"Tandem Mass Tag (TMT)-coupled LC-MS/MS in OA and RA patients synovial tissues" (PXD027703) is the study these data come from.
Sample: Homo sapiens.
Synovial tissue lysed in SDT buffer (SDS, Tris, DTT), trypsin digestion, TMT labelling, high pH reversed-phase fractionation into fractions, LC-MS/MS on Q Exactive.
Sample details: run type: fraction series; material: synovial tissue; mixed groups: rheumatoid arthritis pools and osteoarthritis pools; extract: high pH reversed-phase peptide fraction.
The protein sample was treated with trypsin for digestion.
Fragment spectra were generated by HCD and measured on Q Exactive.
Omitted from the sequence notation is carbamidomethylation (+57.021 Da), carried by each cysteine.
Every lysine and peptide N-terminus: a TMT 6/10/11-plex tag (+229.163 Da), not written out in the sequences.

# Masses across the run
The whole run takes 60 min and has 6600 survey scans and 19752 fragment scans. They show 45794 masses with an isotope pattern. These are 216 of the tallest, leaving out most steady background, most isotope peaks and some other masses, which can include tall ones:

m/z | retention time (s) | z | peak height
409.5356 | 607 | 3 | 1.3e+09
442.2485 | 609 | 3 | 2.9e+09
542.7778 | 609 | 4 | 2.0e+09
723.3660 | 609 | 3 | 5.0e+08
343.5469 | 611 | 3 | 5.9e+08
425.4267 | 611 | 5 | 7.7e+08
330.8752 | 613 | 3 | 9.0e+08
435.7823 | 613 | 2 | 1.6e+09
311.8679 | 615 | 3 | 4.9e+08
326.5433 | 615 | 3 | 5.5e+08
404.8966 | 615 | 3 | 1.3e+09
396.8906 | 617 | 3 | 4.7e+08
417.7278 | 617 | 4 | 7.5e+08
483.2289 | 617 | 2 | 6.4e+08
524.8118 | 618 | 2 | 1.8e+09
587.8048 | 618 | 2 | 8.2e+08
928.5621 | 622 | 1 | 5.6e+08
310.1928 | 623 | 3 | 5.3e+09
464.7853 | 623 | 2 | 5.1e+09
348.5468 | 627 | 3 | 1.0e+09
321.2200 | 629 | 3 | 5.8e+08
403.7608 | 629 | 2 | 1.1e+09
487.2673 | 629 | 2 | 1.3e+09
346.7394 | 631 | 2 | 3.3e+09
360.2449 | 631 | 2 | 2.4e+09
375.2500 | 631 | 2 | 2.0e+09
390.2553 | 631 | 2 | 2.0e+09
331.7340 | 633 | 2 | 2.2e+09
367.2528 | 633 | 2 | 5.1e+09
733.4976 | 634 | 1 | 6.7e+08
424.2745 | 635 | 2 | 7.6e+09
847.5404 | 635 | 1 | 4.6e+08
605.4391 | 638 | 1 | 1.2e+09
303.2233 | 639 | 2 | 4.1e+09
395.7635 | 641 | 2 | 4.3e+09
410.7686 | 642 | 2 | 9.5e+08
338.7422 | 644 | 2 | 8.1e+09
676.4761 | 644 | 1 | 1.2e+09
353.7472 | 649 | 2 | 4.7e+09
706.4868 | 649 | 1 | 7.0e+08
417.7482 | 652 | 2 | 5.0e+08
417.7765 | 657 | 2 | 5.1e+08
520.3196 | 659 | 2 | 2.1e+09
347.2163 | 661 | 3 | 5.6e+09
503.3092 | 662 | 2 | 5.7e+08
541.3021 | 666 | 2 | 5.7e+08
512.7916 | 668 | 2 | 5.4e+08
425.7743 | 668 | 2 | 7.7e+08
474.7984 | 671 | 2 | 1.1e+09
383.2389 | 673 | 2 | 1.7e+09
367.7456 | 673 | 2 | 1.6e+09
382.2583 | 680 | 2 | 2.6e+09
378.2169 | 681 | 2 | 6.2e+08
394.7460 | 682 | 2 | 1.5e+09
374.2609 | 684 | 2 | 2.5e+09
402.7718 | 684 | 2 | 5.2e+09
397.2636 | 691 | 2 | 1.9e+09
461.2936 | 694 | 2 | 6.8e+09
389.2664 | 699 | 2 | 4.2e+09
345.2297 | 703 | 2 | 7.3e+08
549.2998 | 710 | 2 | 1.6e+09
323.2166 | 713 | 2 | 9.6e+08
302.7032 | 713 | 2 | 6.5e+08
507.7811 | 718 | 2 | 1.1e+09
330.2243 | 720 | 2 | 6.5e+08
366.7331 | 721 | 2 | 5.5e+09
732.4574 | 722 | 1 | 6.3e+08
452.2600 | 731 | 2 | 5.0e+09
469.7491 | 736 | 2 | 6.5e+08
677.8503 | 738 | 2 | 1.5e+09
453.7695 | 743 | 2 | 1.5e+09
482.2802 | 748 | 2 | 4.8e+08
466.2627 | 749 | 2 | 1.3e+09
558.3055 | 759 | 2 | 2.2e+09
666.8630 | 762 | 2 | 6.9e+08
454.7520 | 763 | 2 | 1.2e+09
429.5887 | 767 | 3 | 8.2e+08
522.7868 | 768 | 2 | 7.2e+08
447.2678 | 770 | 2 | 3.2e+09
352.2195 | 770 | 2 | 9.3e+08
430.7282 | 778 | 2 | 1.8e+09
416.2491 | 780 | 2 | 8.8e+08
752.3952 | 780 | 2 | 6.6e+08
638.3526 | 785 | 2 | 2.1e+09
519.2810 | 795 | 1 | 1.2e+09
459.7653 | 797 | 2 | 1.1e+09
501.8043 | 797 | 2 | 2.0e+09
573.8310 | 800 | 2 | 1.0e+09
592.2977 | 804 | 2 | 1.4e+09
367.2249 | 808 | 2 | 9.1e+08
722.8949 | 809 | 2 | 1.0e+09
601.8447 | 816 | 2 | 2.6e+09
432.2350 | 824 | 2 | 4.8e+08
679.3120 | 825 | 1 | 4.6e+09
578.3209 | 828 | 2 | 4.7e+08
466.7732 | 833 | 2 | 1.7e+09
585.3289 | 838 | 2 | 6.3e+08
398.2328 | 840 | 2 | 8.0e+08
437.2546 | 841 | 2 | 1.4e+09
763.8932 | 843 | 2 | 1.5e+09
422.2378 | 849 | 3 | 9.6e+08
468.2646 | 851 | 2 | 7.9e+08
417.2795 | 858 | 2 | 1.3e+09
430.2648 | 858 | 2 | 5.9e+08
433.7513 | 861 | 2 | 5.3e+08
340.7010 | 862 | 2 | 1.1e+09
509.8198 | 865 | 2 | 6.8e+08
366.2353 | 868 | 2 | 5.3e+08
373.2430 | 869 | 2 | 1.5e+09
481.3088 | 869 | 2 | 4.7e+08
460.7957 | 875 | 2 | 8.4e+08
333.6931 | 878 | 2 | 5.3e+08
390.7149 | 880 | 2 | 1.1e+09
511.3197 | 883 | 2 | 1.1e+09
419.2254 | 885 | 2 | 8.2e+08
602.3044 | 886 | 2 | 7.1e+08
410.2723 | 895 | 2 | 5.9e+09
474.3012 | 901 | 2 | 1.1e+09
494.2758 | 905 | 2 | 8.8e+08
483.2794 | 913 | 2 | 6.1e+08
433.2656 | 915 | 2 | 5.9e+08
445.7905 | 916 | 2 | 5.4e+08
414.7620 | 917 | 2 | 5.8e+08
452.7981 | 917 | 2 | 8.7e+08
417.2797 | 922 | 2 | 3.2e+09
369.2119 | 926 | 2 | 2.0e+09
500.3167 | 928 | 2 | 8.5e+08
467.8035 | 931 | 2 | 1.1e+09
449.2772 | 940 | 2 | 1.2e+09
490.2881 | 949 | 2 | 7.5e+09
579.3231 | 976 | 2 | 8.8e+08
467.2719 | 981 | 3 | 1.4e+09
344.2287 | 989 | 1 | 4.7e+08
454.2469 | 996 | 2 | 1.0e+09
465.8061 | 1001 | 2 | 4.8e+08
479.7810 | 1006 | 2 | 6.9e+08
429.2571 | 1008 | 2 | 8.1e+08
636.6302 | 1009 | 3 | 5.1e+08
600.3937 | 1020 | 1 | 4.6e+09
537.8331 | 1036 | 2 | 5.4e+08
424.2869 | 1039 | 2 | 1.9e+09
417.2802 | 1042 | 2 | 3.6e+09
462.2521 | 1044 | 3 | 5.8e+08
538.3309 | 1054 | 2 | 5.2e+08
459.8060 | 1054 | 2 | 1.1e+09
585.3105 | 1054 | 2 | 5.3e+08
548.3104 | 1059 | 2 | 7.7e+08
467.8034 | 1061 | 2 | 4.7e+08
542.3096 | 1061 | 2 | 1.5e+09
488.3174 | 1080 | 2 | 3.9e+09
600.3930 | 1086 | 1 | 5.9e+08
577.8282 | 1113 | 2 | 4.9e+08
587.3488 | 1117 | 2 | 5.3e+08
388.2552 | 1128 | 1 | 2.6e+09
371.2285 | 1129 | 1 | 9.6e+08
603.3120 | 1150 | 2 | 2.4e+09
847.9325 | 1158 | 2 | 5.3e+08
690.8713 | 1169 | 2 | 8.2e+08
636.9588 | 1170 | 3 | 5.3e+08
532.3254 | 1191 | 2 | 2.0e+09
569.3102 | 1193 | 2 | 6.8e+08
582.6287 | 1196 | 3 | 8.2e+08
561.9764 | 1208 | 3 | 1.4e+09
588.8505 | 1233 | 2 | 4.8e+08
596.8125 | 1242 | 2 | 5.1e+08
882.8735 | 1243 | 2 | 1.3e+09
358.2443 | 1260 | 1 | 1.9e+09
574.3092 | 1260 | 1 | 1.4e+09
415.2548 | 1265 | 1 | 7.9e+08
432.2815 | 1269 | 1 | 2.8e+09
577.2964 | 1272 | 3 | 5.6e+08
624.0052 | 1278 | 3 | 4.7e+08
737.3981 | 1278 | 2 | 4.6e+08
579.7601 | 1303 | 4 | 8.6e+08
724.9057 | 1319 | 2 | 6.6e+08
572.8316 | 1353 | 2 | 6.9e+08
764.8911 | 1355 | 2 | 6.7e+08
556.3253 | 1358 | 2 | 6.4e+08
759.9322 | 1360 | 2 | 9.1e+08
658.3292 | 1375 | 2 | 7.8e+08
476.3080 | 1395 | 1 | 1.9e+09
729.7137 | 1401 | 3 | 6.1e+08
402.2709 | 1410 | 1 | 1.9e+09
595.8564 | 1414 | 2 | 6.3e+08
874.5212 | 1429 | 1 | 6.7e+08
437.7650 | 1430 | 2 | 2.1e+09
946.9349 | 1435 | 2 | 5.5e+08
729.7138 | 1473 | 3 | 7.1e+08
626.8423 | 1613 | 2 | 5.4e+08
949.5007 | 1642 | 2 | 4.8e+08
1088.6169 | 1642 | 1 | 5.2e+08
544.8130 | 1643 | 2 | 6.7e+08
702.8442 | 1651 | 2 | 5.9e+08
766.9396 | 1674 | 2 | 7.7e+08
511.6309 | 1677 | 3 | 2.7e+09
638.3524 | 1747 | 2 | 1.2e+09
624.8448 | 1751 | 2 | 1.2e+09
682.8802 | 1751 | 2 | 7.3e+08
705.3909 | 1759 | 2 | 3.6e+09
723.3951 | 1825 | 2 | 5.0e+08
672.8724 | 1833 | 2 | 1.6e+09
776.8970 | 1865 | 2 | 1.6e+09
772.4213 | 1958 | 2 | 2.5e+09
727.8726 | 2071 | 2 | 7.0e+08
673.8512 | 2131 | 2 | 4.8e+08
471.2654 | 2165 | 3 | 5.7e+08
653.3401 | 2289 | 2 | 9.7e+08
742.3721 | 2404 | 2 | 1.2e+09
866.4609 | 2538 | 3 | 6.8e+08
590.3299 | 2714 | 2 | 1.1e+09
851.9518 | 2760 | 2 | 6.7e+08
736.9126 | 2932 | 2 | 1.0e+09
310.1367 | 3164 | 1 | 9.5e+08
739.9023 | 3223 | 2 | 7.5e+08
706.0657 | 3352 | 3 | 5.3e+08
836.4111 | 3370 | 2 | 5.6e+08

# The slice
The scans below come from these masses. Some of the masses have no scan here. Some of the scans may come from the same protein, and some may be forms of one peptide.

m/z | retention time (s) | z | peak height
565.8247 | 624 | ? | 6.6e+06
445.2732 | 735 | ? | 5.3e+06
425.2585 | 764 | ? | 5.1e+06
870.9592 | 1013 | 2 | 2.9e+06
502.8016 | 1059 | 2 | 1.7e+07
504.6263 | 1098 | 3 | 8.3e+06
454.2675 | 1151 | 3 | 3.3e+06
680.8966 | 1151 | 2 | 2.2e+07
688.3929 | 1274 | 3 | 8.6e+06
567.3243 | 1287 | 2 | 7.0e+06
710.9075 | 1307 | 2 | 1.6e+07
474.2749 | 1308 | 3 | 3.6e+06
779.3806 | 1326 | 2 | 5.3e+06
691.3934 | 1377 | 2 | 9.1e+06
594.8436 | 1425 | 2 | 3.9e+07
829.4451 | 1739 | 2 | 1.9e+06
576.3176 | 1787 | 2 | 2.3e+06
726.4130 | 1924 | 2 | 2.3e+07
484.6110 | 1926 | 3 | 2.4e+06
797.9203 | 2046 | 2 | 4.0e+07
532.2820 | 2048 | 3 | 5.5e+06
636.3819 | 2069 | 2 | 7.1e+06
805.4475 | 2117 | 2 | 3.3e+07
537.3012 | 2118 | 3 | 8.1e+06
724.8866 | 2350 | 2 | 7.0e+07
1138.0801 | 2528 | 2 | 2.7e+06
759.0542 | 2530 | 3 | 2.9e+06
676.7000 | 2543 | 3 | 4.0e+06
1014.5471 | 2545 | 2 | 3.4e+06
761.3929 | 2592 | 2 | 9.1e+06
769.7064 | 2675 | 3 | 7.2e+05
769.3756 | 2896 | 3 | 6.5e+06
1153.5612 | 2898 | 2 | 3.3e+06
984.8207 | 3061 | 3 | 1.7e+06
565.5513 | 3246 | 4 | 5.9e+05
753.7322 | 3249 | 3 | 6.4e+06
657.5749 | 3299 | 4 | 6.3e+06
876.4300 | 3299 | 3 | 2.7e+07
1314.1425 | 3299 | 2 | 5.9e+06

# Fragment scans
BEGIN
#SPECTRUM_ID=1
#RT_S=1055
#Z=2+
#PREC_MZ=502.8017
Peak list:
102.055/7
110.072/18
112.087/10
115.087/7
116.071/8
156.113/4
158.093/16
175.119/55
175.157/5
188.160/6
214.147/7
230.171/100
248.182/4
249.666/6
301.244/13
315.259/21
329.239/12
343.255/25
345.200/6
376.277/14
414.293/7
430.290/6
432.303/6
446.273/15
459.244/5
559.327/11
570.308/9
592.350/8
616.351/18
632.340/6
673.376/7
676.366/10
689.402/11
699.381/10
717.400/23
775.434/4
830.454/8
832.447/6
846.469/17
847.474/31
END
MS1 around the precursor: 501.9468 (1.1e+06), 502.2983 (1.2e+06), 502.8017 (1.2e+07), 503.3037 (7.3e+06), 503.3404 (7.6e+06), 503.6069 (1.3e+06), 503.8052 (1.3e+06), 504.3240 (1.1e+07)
Candidates, best first:
1) VTEGTIR | confident
From: Band 4.1-like protein 2 (EPB41L2, O43491)
Annotated peaks:
imm. E 102.06
imm. R-NH3 112.09
y1-NH3 158.09
y1 175.12
intact tag 230.17
a1 301.24
b1 329.24
b2 430.29
y4 446.27
b3 559.33
b4 616.35
y6 676.37
a5 689.40
b5-H2O 699.38
b5 717.40

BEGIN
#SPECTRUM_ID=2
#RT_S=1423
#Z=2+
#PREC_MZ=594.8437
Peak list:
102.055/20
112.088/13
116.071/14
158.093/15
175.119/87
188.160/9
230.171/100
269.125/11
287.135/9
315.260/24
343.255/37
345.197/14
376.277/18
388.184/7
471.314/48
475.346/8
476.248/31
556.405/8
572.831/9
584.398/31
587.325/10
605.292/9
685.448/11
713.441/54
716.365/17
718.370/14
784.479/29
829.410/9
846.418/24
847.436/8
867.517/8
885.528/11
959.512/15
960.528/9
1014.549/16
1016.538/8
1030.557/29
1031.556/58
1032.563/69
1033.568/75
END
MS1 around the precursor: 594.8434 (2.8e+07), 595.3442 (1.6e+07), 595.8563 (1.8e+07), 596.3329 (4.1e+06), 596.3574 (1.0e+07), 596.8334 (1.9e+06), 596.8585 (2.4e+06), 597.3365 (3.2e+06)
Candidates, best first:
1) LQLEATER | confident
From: Plectin (PLEC, Q15149)
Annotated peaks:
imm. E 102.06
imm. R-NH3 112.09
y1-NH3 158.09
y1 175.12
intact tag 230.17
y2-NH3 287.14
a1 315.26
b1 343.26
y3-NH3 388.18
b2 471.31
y4 476.25
a3 556.41
b3 584.40
y5 605.29
a4 685.45
b4 713.44
y6 718.37
b5 784.48
y7-NH3 829.41
b6-H2O 867.52
b6 885.53

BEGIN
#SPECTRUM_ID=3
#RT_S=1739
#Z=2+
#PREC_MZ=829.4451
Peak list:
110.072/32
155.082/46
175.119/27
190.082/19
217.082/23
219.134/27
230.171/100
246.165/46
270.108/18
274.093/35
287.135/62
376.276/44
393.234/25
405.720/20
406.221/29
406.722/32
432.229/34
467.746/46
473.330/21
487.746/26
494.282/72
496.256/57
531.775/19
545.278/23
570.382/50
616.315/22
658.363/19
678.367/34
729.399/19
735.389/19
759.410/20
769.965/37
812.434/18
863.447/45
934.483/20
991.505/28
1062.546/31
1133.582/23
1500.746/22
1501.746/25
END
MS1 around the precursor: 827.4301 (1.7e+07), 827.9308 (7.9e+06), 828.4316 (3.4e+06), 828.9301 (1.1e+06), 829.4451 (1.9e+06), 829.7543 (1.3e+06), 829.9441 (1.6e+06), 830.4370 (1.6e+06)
Candidates, best first:
1) QEELQQLEQQR | probable
From: Plectin (PLEC, Q15149)
Annotated peaks:
y1 175.12
intact tag 230.17
b3 616.32
b4 729.40

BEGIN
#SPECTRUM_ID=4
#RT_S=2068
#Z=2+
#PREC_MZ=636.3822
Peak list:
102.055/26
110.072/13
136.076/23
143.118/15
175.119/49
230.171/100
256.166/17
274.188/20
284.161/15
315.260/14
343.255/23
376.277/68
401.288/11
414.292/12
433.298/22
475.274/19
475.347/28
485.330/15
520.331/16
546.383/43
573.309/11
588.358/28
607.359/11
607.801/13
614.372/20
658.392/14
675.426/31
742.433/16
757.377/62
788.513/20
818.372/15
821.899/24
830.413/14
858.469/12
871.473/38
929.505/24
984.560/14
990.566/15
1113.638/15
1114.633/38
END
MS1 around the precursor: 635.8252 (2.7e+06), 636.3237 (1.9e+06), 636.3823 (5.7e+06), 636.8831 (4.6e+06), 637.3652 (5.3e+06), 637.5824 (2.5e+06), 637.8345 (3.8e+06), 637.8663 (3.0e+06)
Candidates, best first:
1) LAAEQELIR | confident
From: Plectin (PLEC, Q15149)
Annotated peaks:
imm. E 102.06
y1 175.12
intact tag 230.17
a1 315.26
b1 343.26
y3 401.29
b2 414.29
b3 485.33
b4 614.37
y5 658.39
b5 742.43
y7 858.47
b6 871.47
y8 929.51
b7 984.56

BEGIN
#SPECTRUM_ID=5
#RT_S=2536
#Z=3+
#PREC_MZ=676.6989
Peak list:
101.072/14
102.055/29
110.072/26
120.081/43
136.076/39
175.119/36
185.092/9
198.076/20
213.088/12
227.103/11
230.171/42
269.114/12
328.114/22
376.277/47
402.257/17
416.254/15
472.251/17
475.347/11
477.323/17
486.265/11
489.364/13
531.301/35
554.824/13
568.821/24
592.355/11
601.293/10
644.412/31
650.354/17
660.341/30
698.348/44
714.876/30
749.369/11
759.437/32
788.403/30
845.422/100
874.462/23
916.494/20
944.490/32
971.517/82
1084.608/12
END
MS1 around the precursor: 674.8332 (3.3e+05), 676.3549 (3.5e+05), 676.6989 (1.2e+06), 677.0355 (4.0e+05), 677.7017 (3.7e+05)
Candidates, best first:
1) TAEEQGVLPDDLSGVIR | confident
From: Guanine nucleotide-binding protein G(i) subunit alpha-2 (GNAI2, P04899)
Annotated peaks:
imm. Q 101.07
imm. E 102.06
y1 175.12
PD-CO internal 185.09
PD internal 213.09
intact tag 230.17
PDD internal 328.11
b2 402.26
y9++ 486.27
b3 531.30
y6 644.41
b4 660.34
y7 759.44
b5 788.40
b6 845.42
y8 874.46
a7 916.49
b7 944.49
y9 971.52
y10 1084.61

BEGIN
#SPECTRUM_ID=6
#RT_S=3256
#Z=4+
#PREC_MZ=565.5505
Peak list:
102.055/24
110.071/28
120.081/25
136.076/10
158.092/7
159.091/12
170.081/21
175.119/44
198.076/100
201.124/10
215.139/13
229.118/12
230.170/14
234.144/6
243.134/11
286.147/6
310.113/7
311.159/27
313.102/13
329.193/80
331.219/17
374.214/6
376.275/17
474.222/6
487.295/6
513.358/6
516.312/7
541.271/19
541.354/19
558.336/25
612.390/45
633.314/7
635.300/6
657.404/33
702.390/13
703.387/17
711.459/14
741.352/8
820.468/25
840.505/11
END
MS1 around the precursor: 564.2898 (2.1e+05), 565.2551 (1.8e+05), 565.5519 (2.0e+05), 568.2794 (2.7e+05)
Candidates, best first:
1) TPLAVELEVLDGHDPDPGR | probable
From: Acyl-coenzyme A thioesterase 1 (ACOT1, Q86TX2) (or a close relative)
Annotated peaks:
imm. E 102.06
imm. H 110.07
y1-NH3 158.09
y1 175.12
intact tag 230.17
DGH internal 310.11
y3 329.19
b1 331.22
a3 513.36
y5 541.27
b3 541.35
b4 612.39
b5 711.46
b6 840.51

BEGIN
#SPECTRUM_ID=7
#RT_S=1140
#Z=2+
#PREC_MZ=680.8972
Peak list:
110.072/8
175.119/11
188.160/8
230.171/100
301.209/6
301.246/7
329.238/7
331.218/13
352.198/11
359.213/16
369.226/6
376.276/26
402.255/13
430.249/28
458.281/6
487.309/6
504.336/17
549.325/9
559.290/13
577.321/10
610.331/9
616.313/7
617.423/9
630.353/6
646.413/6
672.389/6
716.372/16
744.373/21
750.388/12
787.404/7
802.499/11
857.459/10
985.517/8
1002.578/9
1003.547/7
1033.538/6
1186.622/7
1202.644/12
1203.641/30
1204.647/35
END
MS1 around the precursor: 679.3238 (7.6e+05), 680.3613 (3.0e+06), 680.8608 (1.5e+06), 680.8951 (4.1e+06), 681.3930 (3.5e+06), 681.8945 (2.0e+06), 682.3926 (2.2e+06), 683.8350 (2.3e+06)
Candidates, best first:
1) EAEGQLQK | confident
From: Plectin (PLEC, Q15149)
Annotated peaks:
intact tag 230.17
a1 331.22
b1 359.21
y1 376.28
a2 402.26
b2 430.25
y2-NH3 487.31
y2 504.34
b3 559.29
b4 616.31
y3 617.42
prec-NH3++ 672.39
b5 744.37
y5 802.50
b6 857.46
b7 985.52
y7 1002.58

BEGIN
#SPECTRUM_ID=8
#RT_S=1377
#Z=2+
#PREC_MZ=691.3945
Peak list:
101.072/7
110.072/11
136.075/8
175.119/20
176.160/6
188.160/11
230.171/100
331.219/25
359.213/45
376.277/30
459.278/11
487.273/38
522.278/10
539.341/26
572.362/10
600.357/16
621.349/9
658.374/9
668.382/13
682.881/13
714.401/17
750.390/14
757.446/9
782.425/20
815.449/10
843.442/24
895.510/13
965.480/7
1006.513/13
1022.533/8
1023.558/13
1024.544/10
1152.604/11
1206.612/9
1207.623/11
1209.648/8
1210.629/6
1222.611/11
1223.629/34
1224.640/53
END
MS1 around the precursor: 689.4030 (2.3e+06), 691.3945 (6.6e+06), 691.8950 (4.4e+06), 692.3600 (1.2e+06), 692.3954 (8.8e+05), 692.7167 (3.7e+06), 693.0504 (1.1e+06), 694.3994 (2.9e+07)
Candidates, best first:
1) EQLNEYK | confident
From: Plectin (PLEC, Q15149)
Annotated peaks:
imm. Q 101.07
imm. Y 136.08
intact tag 230.17
a1 331.22
b1 359.21
y1 376.28
a2 459.28
b2 487.27
y2 539.34
a3 572.36
b3 600.36
y3 668.38
prec-NH3++ 682.88
b4 714.40
y4 782.43
a5 815.45
b5 843.44
y5 895.51
b6 1006.51

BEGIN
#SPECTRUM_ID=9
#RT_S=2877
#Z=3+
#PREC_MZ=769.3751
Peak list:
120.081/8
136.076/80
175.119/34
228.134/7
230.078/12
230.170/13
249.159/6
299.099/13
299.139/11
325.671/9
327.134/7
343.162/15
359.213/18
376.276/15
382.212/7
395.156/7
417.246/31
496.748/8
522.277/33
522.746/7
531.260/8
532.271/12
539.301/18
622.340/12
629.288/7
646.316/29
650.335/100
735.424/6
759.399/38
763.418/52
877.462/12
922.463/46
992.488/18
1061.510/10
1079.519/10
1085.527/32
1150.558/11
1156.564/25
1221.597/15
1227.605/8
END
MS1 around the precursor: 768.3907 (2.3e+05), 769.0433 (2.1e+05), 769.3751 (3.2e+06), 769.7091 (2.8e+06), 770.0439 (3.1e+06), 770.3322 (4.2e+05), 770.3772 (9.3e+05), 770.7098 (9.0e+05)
Candidates, best first:
1) EYQLNDSAAYYLNDLER | confident
From: Guanine nucleotide-binding protein G(i) subunit alpha-2 (GNAI2, P04899)
Annotated peaks:
imm. Y 136.08
y1 175.12
LN internal 228.13
ND internal 230.08
intact tag 230.17
YY-CO internal 299.14
YY internal 327.13
LND internal 343.16
b1 359.21
y3 417.25
b2 522.28
y4 532.27
a3 622.34
y5-NH3 629.29
y5 646.32
b3 650.34
a4 735.42
y6 759.40
b4 763.42
b5 877.46
y7 922.46
b6 992.49
b7-H2O 1061.51
b7 1079.52
y8 1085.53
b8 1150.56
y9 1156.56
b9 1221.60
y10 1227.61

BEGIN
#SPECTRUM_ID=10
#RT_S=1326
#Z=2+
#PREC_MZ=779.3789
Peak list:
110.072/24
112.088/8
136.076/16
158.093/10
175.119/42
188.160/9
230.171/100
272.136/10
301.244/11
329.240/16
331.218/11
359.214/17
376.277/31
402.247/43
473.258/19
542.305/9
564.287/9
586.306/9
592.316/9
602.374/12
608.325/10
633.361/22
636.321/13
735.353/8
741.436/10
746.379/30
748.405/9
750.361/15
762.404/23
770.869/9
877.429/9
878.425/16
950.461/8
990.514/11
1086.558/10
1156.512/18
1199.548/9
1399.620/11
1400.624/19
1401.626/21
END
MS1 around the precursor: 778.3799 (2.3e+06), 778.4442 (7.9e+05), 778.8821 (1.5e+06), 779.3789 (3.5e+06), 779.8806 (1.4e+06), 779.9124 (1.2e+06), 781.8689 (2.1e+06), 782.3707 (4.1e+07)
Candidates, best first:
1) ENYNQYDLNR | confident
From: Carboxypeptidase M (CPM, P14384)
Annotated peaks:
imm. R-NH3 112.09
imm. Y 136.08
y1-NH3 158.09
y1 175.12
intact tag 230.17
y2-NH3 272.14
a1 331.22
b1 359.21
y3 402.25
b2 473.26
a3 608.33
b3 636.32
b4 750.36
prec-NH3++ 770.87
b5 878.43
b7 1156.51
y9 1199.55

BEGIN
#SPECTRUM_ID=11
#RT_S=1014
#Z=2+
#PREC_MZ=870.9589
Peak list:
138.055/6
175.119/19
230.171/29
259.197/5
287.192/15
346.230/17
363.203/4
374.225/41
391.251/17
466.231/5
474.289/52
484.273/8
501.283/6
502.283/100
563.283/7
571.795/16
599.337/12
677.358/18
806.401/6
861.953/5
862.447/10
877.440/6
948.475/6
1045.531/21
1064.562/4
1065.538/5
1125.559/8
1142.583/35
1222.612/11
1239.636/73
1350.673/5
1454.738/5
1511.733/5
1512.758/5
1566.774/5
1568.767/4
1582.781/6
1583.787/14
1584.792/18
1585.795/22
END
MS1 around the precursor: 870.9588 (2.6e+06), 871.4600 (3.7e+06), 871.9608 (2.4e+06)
Candidates, best first:
1) GSQPPPAAESQSSLR | confident
From: Band 4.1-like protein 2 (EPB41L2, O43491)
Annotated peaks:
y1 175.12
intact tag 230.17
a1 259.20
b1 287.19
a2 346.23
PPPA internal 363.20
b2 374.23
y9-NH3++ 466.23
a3 474.29
b3-H2O 484.27
b3 502.28
y11-NH3++ 563.28
y11++ 571.80
b4 599.34
y6 677.36
y7 806.40
prec-H2O++ 861.95
prec-NH3++ 862.45
y8 877.44
y9 948.48
y10 1045.53
b9 1064.56
y11-NH3 1125.56
y11 1142.58
y12-NH3 1222.61
y12 1239.64
y13-NH3 1350.67
y14 1454.74

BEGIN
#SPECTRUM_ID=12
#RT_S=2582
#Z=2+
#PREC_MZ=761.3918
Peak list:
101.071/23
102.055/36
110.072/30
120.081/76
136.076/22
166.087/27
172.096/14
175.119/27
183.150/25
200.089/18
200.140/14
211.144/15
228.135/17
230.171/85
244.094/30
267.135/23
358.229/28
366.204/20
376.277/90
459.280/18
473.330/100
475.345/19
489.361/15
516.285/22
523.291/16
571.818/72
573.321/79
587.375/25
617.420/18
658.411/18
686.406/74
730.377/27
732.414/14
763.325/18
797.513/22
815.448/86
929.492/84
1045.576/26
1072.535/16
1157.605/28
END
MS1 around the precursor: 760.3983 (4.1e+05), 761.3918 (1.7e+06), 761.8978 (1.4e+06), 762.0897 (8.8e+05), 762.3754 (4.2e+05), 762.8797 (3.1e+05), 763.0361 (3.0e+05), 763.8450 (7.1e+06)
Candidates, best first:
1) QTNLENLDQAF | confident
From: Plectin (PLEC, Q15149)
Annotated peaks:
imm. Q 101.07
imm. E 102.06
imm. F 120.08
y1 166.09
intact tag 230.17
b1 358.23
b2 459.28
b3 573.32
a4 658.41
b4 686.41
b5 815.45
b6 929.49
b8 1157.61

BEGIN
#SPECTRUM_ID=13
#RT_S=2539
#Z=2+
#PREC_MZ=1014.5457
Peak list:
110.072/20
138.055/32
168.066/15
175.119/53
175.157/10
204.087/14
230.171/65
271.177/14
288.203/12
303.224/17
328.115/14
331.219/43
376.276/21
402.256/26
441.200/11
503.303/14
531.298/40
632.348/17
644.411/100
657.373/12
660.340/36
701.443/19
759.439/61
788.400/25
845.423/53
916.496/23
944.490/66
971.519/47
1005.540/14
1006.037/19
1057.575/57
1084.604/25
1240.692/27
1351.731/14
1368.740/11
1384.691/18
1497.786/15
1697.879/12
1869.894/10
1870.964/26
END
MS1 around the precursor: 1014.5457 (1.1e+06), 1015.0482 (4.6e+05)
The same neutral mass as scan 5, at another charge and at about the same time. Recurring here: scan 5's b5, b6, b7, y1, y6, y7, y9 and y10.
Candidates, best first:
1) TAEEQGVLPDDLSGVIR | confident
From: Guanine nucleotide-binding protein G(i) subunit alpha-2 (GNAI2, P04899)
Annotated peaks:
y1 175.12
intact tag 230.17
y2-NH3 271.18
y2 288.20
a1 303.22
PDD internal 328.12
b1 331.22
b2 402.26
LPDD internal 441.20
a3 503.30
b3 531.30
a4 632.35
y6 644.41
b4 660.34
y7 759.44
b5 788.40
b6 845.42
a7 916.50
b7 944.49
y9 971.52
prec-H2O++ 1005.54
prec-NH3++ 1006.04
b8 1057.58
y10 1084.60
y12 1240.69
y13-NH3 1351.73
y13 1368.74
b11 1384.69
y16 1697.88

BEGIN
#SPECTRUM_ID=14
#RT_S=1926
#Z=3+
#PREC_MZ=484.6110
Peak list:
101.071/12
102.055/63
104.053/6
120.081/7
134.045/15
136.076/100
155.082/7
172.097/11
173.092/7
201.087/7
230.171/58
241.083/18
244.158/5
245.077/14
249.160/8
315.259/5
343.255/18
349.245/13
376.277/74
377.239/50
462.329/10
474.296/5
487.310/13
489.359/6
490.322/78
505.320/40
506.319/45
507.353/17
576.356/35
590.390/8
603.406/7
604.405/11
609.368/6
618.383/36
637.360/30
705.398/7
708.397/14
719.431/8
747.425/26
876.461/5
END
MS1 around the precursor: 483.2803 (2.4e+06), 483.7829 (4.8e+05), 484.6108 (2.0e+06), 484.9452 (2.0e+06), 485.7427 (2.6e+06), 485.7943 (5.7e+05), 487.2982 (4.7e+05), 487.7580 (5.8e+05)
Candidates, best first:
1) FLQEEAEK | confident
From: Plectin (PLEC, Q15149)
Annotated peaks:
imm. Q 101.07
imm. E 102.06
imm. F 120.08
EA-CO internal 173.09
EA internal 201.09
intact tag 230.17
y2-H2O++ 244.16
a1 349.25
y1 376.28
b1 377.24
a2 462.33
y2-H2O 487.31
b2 490.32
y2 505.32
y3 576.36
a3 590.39
b3 618.38
y4 705.40
a4 719.43
b4 747.43
b5 876.46

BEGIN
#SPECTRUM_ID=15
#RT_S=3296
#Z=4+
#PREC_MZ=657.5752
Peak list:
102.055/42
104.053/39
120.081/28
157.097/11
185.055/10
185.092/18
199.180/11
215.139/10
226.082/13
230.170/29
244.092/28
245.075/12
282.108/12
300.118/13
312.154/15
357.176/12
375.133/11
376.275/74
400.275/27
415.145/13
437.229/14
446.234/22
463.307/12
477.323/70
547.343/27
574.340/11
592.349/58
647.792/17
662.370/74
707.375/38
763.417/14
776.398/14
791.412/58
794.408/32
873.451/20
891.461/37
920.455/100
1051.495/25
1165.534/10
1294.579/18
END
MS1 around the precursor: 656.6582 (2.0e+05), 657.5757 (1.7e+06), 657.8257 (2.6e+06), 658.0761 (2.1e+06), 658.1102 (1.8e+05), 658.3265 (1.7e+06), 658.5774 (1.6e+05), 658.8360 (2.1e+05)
Candidates, best first:
1) GLFDEEMNEILTDPSDDTK | confident
From: Plectin (PLEC, Q15149)
Annotated peaks:
imm. E 102.06
imm. M 104.05
imm. F 120.08
PS-CO internal 157.10
PS internal 185.09
LT internal 215.14
NE-H2O internal 226.08
intact tag 230.17
NE internal 244.09
DE internal 245.08
DPS-H2O internal 282.11
DPS internal 300.12
NEI internal 357.18
EMN internal 375.13
y1 376.28
b2 400.28
DPSD internal 415.15
y6-H2O++ 437.23
y6++ 446.23
y2 477.32
b3 547.34
y3-H2O 574.34
y3 592.35
b4 662.37
y4 707.38
a5 763.42
y5-H2O 776.40
b5 791.41
y5 794.41
y6-H2O 873.45
y6 891.46
b6 920.46
b7 1051.50
b8 1165.53
b9 1294.58

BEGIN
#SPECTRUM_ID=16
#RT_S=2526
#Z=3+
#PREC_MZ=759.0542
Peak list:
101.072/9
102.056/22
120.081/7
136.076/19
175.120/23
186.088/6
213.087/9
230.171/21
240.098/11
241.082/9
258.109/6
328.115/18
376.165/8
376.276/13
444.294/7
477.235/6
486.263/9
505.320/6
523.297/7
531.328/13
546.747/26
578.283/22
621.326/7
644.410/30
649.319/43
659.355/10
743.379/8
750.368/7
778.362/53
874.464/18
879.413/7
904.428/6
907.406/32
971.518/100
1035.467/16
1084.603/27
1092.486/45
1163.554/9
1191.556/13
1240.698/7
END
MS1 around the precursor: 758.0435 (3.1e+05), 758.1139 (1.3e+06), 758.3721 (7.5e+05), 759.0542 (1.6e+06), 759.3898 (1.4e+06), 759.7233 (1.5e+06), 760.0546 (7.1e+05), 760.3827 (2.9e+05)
Relative to scan 13, the neutral mass is about 247.06 Da heavier. Recurring here: that scan's y1, y6, y9, y10 and y12. Moved by the same mass: that scan's b1 to 578.28 (b3 here), b2 to 649.32 (b4 here), b3 to 778.36 (b5 here), b4 to 907.41 (b6 here), b5 to 1035.47 (b7 here).
Candidates, best first:
1) SCTAEEQGVLPDDLSGVIR | confident
From: Guanine nucleotide-binding protein G(i) subunit alpha-2 (GNAI2, P04899)
Annotated peaks:
imm. Q 101.07
imm. E 102.06
y1 175.12
QG internal 186.09
PD internal 213.09
intact tag 230.17
EQ-H2O internal 240.10
EQ internal 258.11
PDD internal 328.12
y4 444.29
b2 477.24
y9++ 486.26
y5 531.33
b3 578.28
a4 621.33
y6 644.41
b4 649.32
a5 750.37
b5 778.36
y8 874.46
a6 879.41
b6 907.41
y9 971.52
b7 1035.47
y10 1084.60
b8 1092.49
a9 1163.55
b9 1191.56
y12 1240.70

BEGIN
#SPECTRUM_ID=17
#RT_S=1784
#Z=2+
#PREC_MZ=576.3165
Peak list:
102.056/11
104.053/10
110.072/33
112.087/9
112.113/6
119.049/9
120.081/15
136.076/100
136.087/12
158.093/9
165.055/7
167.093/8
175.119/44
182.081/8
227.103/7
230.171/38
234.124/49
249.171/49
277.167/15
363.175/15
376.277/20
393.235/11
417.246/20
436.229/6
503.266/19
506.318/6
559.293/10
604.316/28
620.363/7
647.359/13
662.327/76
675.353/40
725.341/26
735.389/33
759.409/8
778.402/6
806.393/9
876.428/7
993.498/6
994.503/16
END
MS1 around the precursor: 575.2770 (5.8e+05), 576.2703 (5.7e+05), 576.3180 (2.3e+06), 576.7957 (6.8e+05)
Candidates, best first:
1) YLNDLER | probable
From: Guanine nucleotide-binding protein G(i) subunit alpha-2 (GNAI2, P04899) (or a close relative)
Annotated peaks:
imm. E 102.06
imm. R-NH3 112.09
imm. Y 136.08
y1-NH3 158.09
y1 175.12
intact tag 230.17
b1 393.24
y3 417.25
b2 506.32
b3 620.36
b4 735.39

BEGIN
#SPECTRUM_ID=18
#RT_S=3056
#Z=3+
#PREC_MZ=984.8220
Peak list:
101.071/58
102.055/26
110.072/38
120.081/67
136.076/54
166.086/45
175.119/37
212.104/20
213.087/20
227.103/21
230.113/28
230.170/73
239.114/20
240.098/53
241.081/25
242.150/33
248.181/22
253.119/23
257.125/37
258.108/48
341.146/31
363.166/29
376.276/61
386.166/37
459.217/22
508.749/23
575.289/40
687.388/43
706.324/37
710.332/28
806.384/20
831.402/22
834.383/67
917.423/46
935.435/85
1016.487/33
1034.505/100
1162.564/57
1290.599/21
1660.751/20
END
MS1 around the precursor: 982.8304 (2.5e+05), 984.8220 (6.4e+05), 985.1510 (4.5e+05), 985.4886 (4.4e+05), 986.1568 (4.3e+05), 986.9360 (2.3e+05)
Candidates, best first:
1) SEEMQTVQQEQLLQETQALQQSF | probable
From: Plectin (PLEC, Q15149)
Annotated peaks:
imm. Q 101.07
imm. E 102.06
imm. F 120.08
y1 166.09
QT-H2O internal 212.10
QT internal 230.11
intact tag 230.17
QE-H2O internal 240.10
QL internal 242.15
y2 253.12
QQ internal 257.13
QE internal 258.11
y3-H2O 363.17
QQE internal 386.17
b3 575.29
b4 706.32
b5 834.38
b6-H2O 917.42
b6 935.44
b7-H2O 1016.49
b7 1034.51
b8 1162.56

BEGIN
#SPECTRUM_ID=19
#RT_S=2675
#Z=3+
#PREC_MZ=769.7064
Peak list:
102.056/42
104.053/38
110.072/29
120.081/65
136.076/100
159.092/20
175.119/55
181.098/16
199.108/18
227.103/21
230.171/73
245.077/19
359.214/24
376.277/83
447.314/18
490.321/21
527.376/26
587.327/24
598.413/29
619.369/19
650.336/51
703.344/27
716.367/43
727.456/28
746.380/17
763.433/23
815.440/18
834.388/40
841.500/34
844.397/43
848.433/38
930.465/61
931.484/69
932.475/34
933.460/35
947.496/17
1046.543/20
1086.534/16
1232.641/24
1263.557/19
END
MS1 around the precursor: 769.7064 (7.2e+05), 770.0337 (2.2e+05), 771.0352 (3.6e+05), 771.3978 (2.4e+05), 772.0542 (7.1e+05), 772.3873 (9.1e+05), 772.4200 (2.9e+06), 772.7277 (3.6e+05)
Candidates, best first: unknown

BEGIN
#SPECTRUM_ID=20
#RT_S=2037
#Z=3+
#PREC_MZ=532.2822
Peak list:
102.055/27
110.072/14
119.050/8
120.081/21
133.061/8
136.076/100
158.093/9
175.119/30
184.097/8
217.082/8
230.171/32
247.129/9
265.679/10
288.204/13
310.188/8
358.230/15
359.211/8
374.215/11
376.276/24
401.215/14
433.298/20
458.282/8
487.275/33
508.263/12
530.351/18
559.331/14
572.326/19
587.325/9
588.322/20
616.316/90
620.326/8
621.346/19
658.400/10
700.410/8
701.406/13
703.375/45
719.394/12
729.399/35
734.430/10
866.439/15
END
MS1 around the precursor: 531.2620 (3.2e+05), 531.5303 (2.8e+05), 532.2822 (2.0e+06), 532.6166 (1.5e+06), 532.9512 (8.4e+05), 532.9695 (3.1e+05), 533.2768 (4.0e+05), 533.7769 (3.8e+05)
Candidates, best first:
1) QEELYSELQAR | confident
From: Plectin (PLEC, Q15149)
Annotated peaks:
imm. E 102.06
imm. Y 136.08
y1-NH3 158.09
y1 175.12
SE internal 217.08
intact tag 230.17
b1 358.23
y3 374.22
b2 487.28
a3 588.32
b3 616.32
a4 701.41
y6 703.38
b4 729.40
y7 866.44

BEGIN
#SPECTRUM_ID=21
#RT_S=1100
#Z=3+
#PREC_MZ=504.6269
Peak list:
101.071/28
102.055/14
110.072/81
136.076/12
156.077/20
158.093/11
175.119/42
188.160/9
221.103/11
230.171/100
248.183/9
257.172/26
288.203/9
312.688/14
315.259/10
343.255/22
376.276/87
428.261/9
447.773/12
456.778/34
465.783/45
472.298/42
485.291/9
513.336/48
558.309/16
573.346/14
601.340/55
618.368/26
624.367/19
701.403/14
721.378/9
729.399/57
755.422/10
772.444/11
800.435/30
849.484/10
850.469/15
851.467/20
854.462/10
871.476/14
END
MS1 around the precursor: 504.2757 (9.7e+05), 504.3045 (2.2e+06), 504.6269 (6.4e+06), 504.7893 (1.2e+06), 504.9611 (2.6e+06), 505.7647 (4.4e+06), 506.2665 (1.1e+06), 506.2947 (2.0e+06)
Candidates, best first:
1) LEEQAAQHK | confident
From: Plectin (PLEC, Q15149)
Annotated peaks:
imm. Q 101.07
imm. E 102.06
imm. H 110.07
intact tag 230.17
y2++ 257.17
y3-NH3++ 312.69
a1 315.26
b1 343.26
y1 376.28
b2 472.30
y2 513.34
a3 573.35
b3 601.34
y3-NH3 624.37
a4 701.40
b4 729.40
a5 772.44
b5 800.44
b6 871.48

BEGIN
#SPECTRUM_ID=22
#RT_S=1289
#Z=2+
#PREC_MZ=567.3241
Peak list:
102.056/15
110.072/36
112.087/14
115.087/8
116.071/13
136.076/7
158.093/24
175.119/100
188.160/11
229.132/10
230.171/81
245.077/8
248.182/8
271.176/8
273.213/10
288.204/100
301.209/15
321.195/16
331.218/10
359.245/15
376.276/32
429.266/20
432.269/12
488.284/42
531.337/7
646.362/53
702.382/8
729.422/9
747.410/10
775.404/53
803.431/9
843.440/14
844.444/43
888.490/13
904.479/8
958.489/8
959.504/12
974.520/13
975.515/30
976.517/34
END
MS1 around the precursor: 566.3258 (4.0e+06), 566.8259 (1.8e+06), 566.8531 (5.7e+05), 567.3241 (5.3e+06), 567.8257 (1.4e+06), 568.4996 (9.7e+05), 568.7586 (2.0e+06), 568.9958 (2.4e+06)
Candidates, best first:
1) TTVDELAR | confident
From: Plectin (PLEC, Q15149)
Annotated peaks:
imm. E 102.06
imm. R-NH3 112.09
y1-NH3 158.09
y1 175.12
y2-NH3 229.13
intact tag 230.17
b1 331.22
y3 359.25
b2 432.27
y4 488.28
b3 531.34
b4 646.36
y6 702.38
a5 747.41
b5 775.40
y7 803.43
b6 888.49

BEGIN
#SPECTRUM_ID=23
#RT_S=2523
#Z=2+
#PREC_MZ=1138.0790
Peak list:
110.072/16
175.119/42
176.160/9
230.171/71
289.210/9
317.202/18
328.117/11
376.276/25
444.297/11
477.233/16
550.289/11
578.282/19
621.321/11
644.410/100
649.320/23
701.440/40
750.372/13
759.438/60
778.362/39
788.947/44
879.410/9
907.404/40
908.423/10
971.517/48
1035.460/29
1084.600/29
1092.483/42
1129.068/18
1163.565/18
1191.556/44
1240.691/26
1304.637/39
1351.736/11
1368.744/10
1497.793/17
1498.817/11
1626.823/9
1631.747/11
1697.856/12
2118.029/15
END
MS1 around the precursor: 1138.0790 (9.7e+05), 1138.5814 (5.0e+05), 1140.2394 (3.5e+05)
The same neutral mass as scan 16, in a different charge state and at about the same time. Recurring here: scan 16's b8, b9, y1, y4, y6, y9, y10 and y12.
Candidates, best first:
1) SCTAEEQGVLPDDLSGVIR | confident
From: Guanine nucleotide-binding protein G(i) subunit alpha-2 (GNAI2, P04899)
Annotated peaks:
y1 175.12
intact tag 230.17
a1 289.21
b1 317.20
PDD internal 328.12
y4 444.30
b2 477.23
a3 550.29
b3 578.28
a4 621.32
y6 644.41
b4 649.32
y7 759.44
b5 778.36
a6 879.41
b6 907.40
y9 971.52
b7 1035.46
y10 1084.60
b8 1092.48
prec-H2O++ 1129.07
a9 1163.57
b9 1191.56
y12 1240.69
b10 1304.64
y13-NH3 1351.74
y13 1368.74
y14 1497.79
y15 1626.82
b13 1631.75

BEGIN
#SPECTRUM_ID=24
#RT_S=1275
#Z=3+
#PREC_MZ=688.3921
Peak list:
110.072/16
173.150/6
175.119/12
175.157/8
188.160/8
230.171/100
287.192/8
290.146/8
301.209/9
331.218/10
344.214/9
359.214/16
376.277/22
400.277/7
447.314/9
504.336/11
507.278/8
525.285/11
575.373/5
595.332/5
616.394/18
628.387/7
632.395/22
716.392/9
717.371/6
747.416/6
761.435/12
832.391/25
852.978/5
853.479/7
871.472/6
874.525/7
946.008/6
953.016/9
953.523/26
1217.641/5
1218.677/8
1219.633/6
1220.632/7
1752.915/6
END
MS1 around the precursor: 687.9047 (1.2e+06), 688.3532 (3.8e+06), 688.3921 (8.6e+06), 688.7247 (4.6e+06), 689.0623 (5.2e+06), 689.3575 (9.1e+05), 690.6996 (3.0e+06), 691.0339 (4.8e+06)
Candidates, best first:
1) ETQEDKLEGGAAK | confident
From: Band 4.1-like protein 2 (EPB41L2, O43491)
Annotated peaks:
intact tag 230.17
a1 331.22
b1 359.21
y1 376.28
y2 447.31
y4 575.37
b6++ 595.33
y8++ 616.39
y5 632.40
b8++ 716.39
b4 717.37
y6 761.44
b5 832.39
y12++ 852.98
y12++ iso1 853.48
y7 874.53

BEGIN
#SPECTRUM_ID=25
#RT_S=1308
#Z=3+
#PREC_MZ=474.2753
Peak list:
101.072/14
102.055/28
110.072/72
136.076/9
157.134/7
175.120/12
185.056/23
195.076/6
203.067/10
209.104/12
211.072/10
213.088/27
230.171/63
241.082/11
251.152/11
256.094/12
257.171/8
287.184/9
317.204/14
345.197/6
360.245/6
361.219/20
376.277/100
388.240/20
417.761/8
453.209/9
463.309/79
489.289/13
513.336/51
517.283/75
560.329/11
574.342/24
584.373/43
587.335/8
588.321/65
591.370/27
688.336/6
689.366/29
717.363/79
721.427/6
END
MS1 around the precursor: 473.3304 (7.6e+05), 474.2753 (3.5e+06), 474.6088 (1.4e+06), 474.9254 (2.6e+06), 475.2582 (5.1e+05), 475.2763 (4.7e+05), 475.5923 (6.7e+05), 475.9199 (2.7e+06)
Candidates, best first:
1) SAEAELQSK | confident
From: Plectin (PLEC, Q15149)
Annotated peaks:
imm. Q 101.07
imm. E 102.06
intact tag 230.17
y3-H2O++ 287.18
b1 317.20
y7+++ 345.20
a2 360.25
y1 376.28
b2 388.24
y2 463.31
a3 489.29
b3 517.28
a4 560.33
y3-NH3 574.34
b4 588.32
y3 591.37
a5 689.37
b5 717.36

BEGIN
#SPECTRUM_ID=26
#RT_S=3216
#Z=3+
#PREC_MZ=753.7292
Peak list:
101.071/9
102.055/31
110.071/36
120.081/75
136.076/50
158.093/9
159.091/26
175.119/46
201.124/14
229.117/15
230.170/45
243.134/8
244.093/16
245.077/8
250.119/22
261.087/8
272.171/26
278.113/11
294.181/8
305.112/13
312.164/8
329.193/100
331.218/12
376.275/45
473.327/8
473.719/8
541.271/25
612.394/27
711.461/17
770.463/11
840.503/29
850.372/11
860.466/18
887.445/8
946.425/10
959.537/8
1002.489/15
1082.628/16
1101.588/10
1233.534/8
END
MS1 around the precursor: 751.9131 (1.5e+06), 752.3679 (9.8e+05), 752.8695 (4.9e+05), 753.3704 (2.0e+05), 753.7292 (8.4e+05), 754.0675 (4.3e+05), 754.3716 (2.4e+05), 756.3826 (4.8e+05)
The same neutral mass as scan 6, at another charge. Recurring here: scan 6's b1, b4, b5, b6, y1, y3 and y5.
Candidates, best first:
1) TPLAVELEVLDGHDPDPGR | probable
From: Acyl-coenzyme A thioesterase 1 (ACOT1, Q86TX2) (or a close relative)
Annotated peaks:
imm. E 102.06
imm. H 110.07
y1-NH3 158.09
y1 175.12
intact tag 230.17
y3-NH3 312.16
y3 329.19
b1 331.22
y5 541.27
b4 612.39
b5 711.46
b6 840.50
y8 850.37
b8 1082.63

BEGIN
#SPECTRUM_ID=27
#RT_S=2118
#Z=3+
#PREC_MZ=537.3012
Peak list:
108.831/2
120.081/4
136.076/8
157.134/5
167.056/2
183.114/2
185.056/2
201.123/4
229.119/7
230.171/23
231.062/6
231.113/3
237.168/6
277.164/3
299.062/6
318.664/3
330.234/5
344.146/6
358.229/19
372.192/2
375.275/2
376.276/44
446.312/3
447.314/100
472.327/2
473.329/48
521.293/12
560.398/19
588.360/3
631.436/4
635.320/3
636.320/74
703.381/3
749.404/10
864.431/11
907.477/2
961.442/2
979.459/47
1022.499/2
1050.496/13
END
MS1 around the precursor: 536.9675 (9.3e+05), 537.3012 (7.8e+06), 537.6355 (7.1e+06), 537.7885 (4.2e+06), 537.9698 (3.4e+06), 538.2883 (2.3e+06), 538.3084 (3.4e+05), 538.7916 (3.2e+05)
Candidates, best first:
1) QYDIDDAIAK | confident
From: Plectin (PLEC, Q15149)
Annotated peaks:
imm. Y 136.08
DI-CO internal 201.12
DI internal 229.12
intact tag 230.17
DD internal 231.06
a1 330.23
DID internal 344.15
b1 358.23
y1 376.28
y2 447.31
b2 521.29
y3 560.40
y4 631.44
b3 636.32
b4 749.40
b5 864.43
b6-H2O 961.44
b6 979.46
a7 1022.50
b7 1050.50

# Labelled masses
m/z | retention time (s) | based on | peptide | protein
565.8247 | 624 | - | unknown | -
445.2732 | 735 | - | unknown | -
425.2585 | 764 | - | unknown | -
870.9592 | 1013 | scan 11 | GSQPPPAAESQSSLR | EPB41L2
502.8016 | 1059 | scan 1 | VTEGTIR | EPB41L2
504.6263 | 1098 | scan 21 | LEEQAAQHK | PLEC
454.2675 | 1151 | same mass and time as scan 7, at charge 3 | EAEGQLQK | PLEC
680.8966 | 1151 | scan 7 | EAEGQLQK | PLEC
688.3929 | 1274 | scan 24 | ETQEDKLEGGAAK | EPB41L2
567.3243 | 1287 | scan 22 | TTVDELAR | PLEC
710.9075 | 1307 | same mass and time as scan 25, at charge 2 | SAEAELQSK | PLEC
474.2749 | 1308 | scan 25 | SAEAELQSK | PLEC
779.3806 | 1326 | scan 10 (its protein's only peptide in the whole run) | ENYNQYDLNR | CPM (rests on one peptide)
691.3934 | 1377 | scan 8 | EQLNEYK | PLEC
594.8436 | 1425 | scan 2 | LQLEATER | PLEC
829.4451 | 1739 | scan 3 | QEELQQLEQQR | PLEC
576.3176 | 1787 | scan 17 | YLNDLER | GNAI2 (or a close relative)
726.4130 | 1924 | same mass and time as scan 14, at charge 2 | FLQEEAEK | PLEC
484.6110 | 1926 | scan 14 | FLQEEAEK | PLEC
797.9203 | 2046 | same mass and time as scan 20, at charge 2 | QEELYSELQAR | PLEC
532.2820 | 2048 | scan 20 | QEELYSELQAR | PLEC
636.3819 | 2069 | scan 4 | LAAEQELIR | PLEC
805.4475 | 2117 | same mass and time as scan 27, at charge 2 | QYDIDDAIAK | PLEC
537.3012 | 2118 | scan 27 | QYDIDDAIAK | PLEC
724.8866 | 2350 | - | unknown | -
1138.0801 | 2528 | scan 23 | SCTAEEQGVLPDDLSGVIR | GNAI2
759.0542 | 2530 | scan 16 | SCTAEEQGVLPDDLSGVIR | GNAI2
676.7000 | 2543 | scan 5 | TAEEQGVLPDDLSGVIR | GNAI2
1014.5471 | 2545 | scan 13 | TAEEQGVLPDDLSGVIR | GNAI2
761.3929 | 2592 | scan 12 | QTNLENLDQAF | PLEC
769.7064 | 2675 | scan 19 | unknown | -
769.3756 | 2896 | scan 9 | EYQLNDSAAYYLNDLER | GNAI2
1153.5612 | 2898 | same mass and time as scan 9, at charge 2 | EYQLNDSAAYYLNDLER | GNAI2
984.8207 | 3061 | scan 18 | SEEMQTVQQEQLLQETQALQQSF | PLEC
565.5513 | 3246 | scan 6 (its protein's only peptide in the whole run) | TPLAVELEVLDGHDPDPGR | ACOT1 (or a close relative) (rests on one peptide)
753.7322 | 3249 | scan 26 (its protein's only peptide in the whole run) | TPLAVELEVLDGHDPDPGR | ACOT1 (or a close relative) (rests on one peptide)
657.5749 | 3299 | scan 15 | GLFDEEMNEILTDPSDDTK | PLEC
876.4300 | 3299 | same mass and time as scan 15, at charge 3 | GLFDEEMNEILTDPSDDTK | PLEC
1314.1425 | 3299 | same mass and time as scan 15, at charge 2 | GLFDEEMNEILTDPSDDTK | PLEC

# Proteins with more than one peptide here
- Scans 1, 11 and 24: 3 peptides of Band 4.1-like protein 2 (EPB41L2, O43491). These scans cover residues 46-60, 179-191 and 762-768 of its 1005 residues.
- Scans 2, 3, 4, 7, 8, 12, 14, 15, 18, 20, 21, 22, 25 and 27: 14 peptides of Plectin (PLEC, Q15149). These scans cover residues 350-360, 870-877, 909-915, 1596-1603, 1710-1718, 1846-1854, 2017-2025, 2402-2409, 2610-2632, 2707-2717, 2814-2821, 3358-3368, 4207-4225 and 4339-4348 of its 4684 residues.
- Scans 5, 9, 13, 16, 17 and 23: 4 peptides of Guanine nucleotide-binding protein G(i) subunit alpha-2 (GNAI2, P04899). These scans cover residues 111-129 and 146-162 of its 355 residues. 1 of the peptides could also come from a close relative.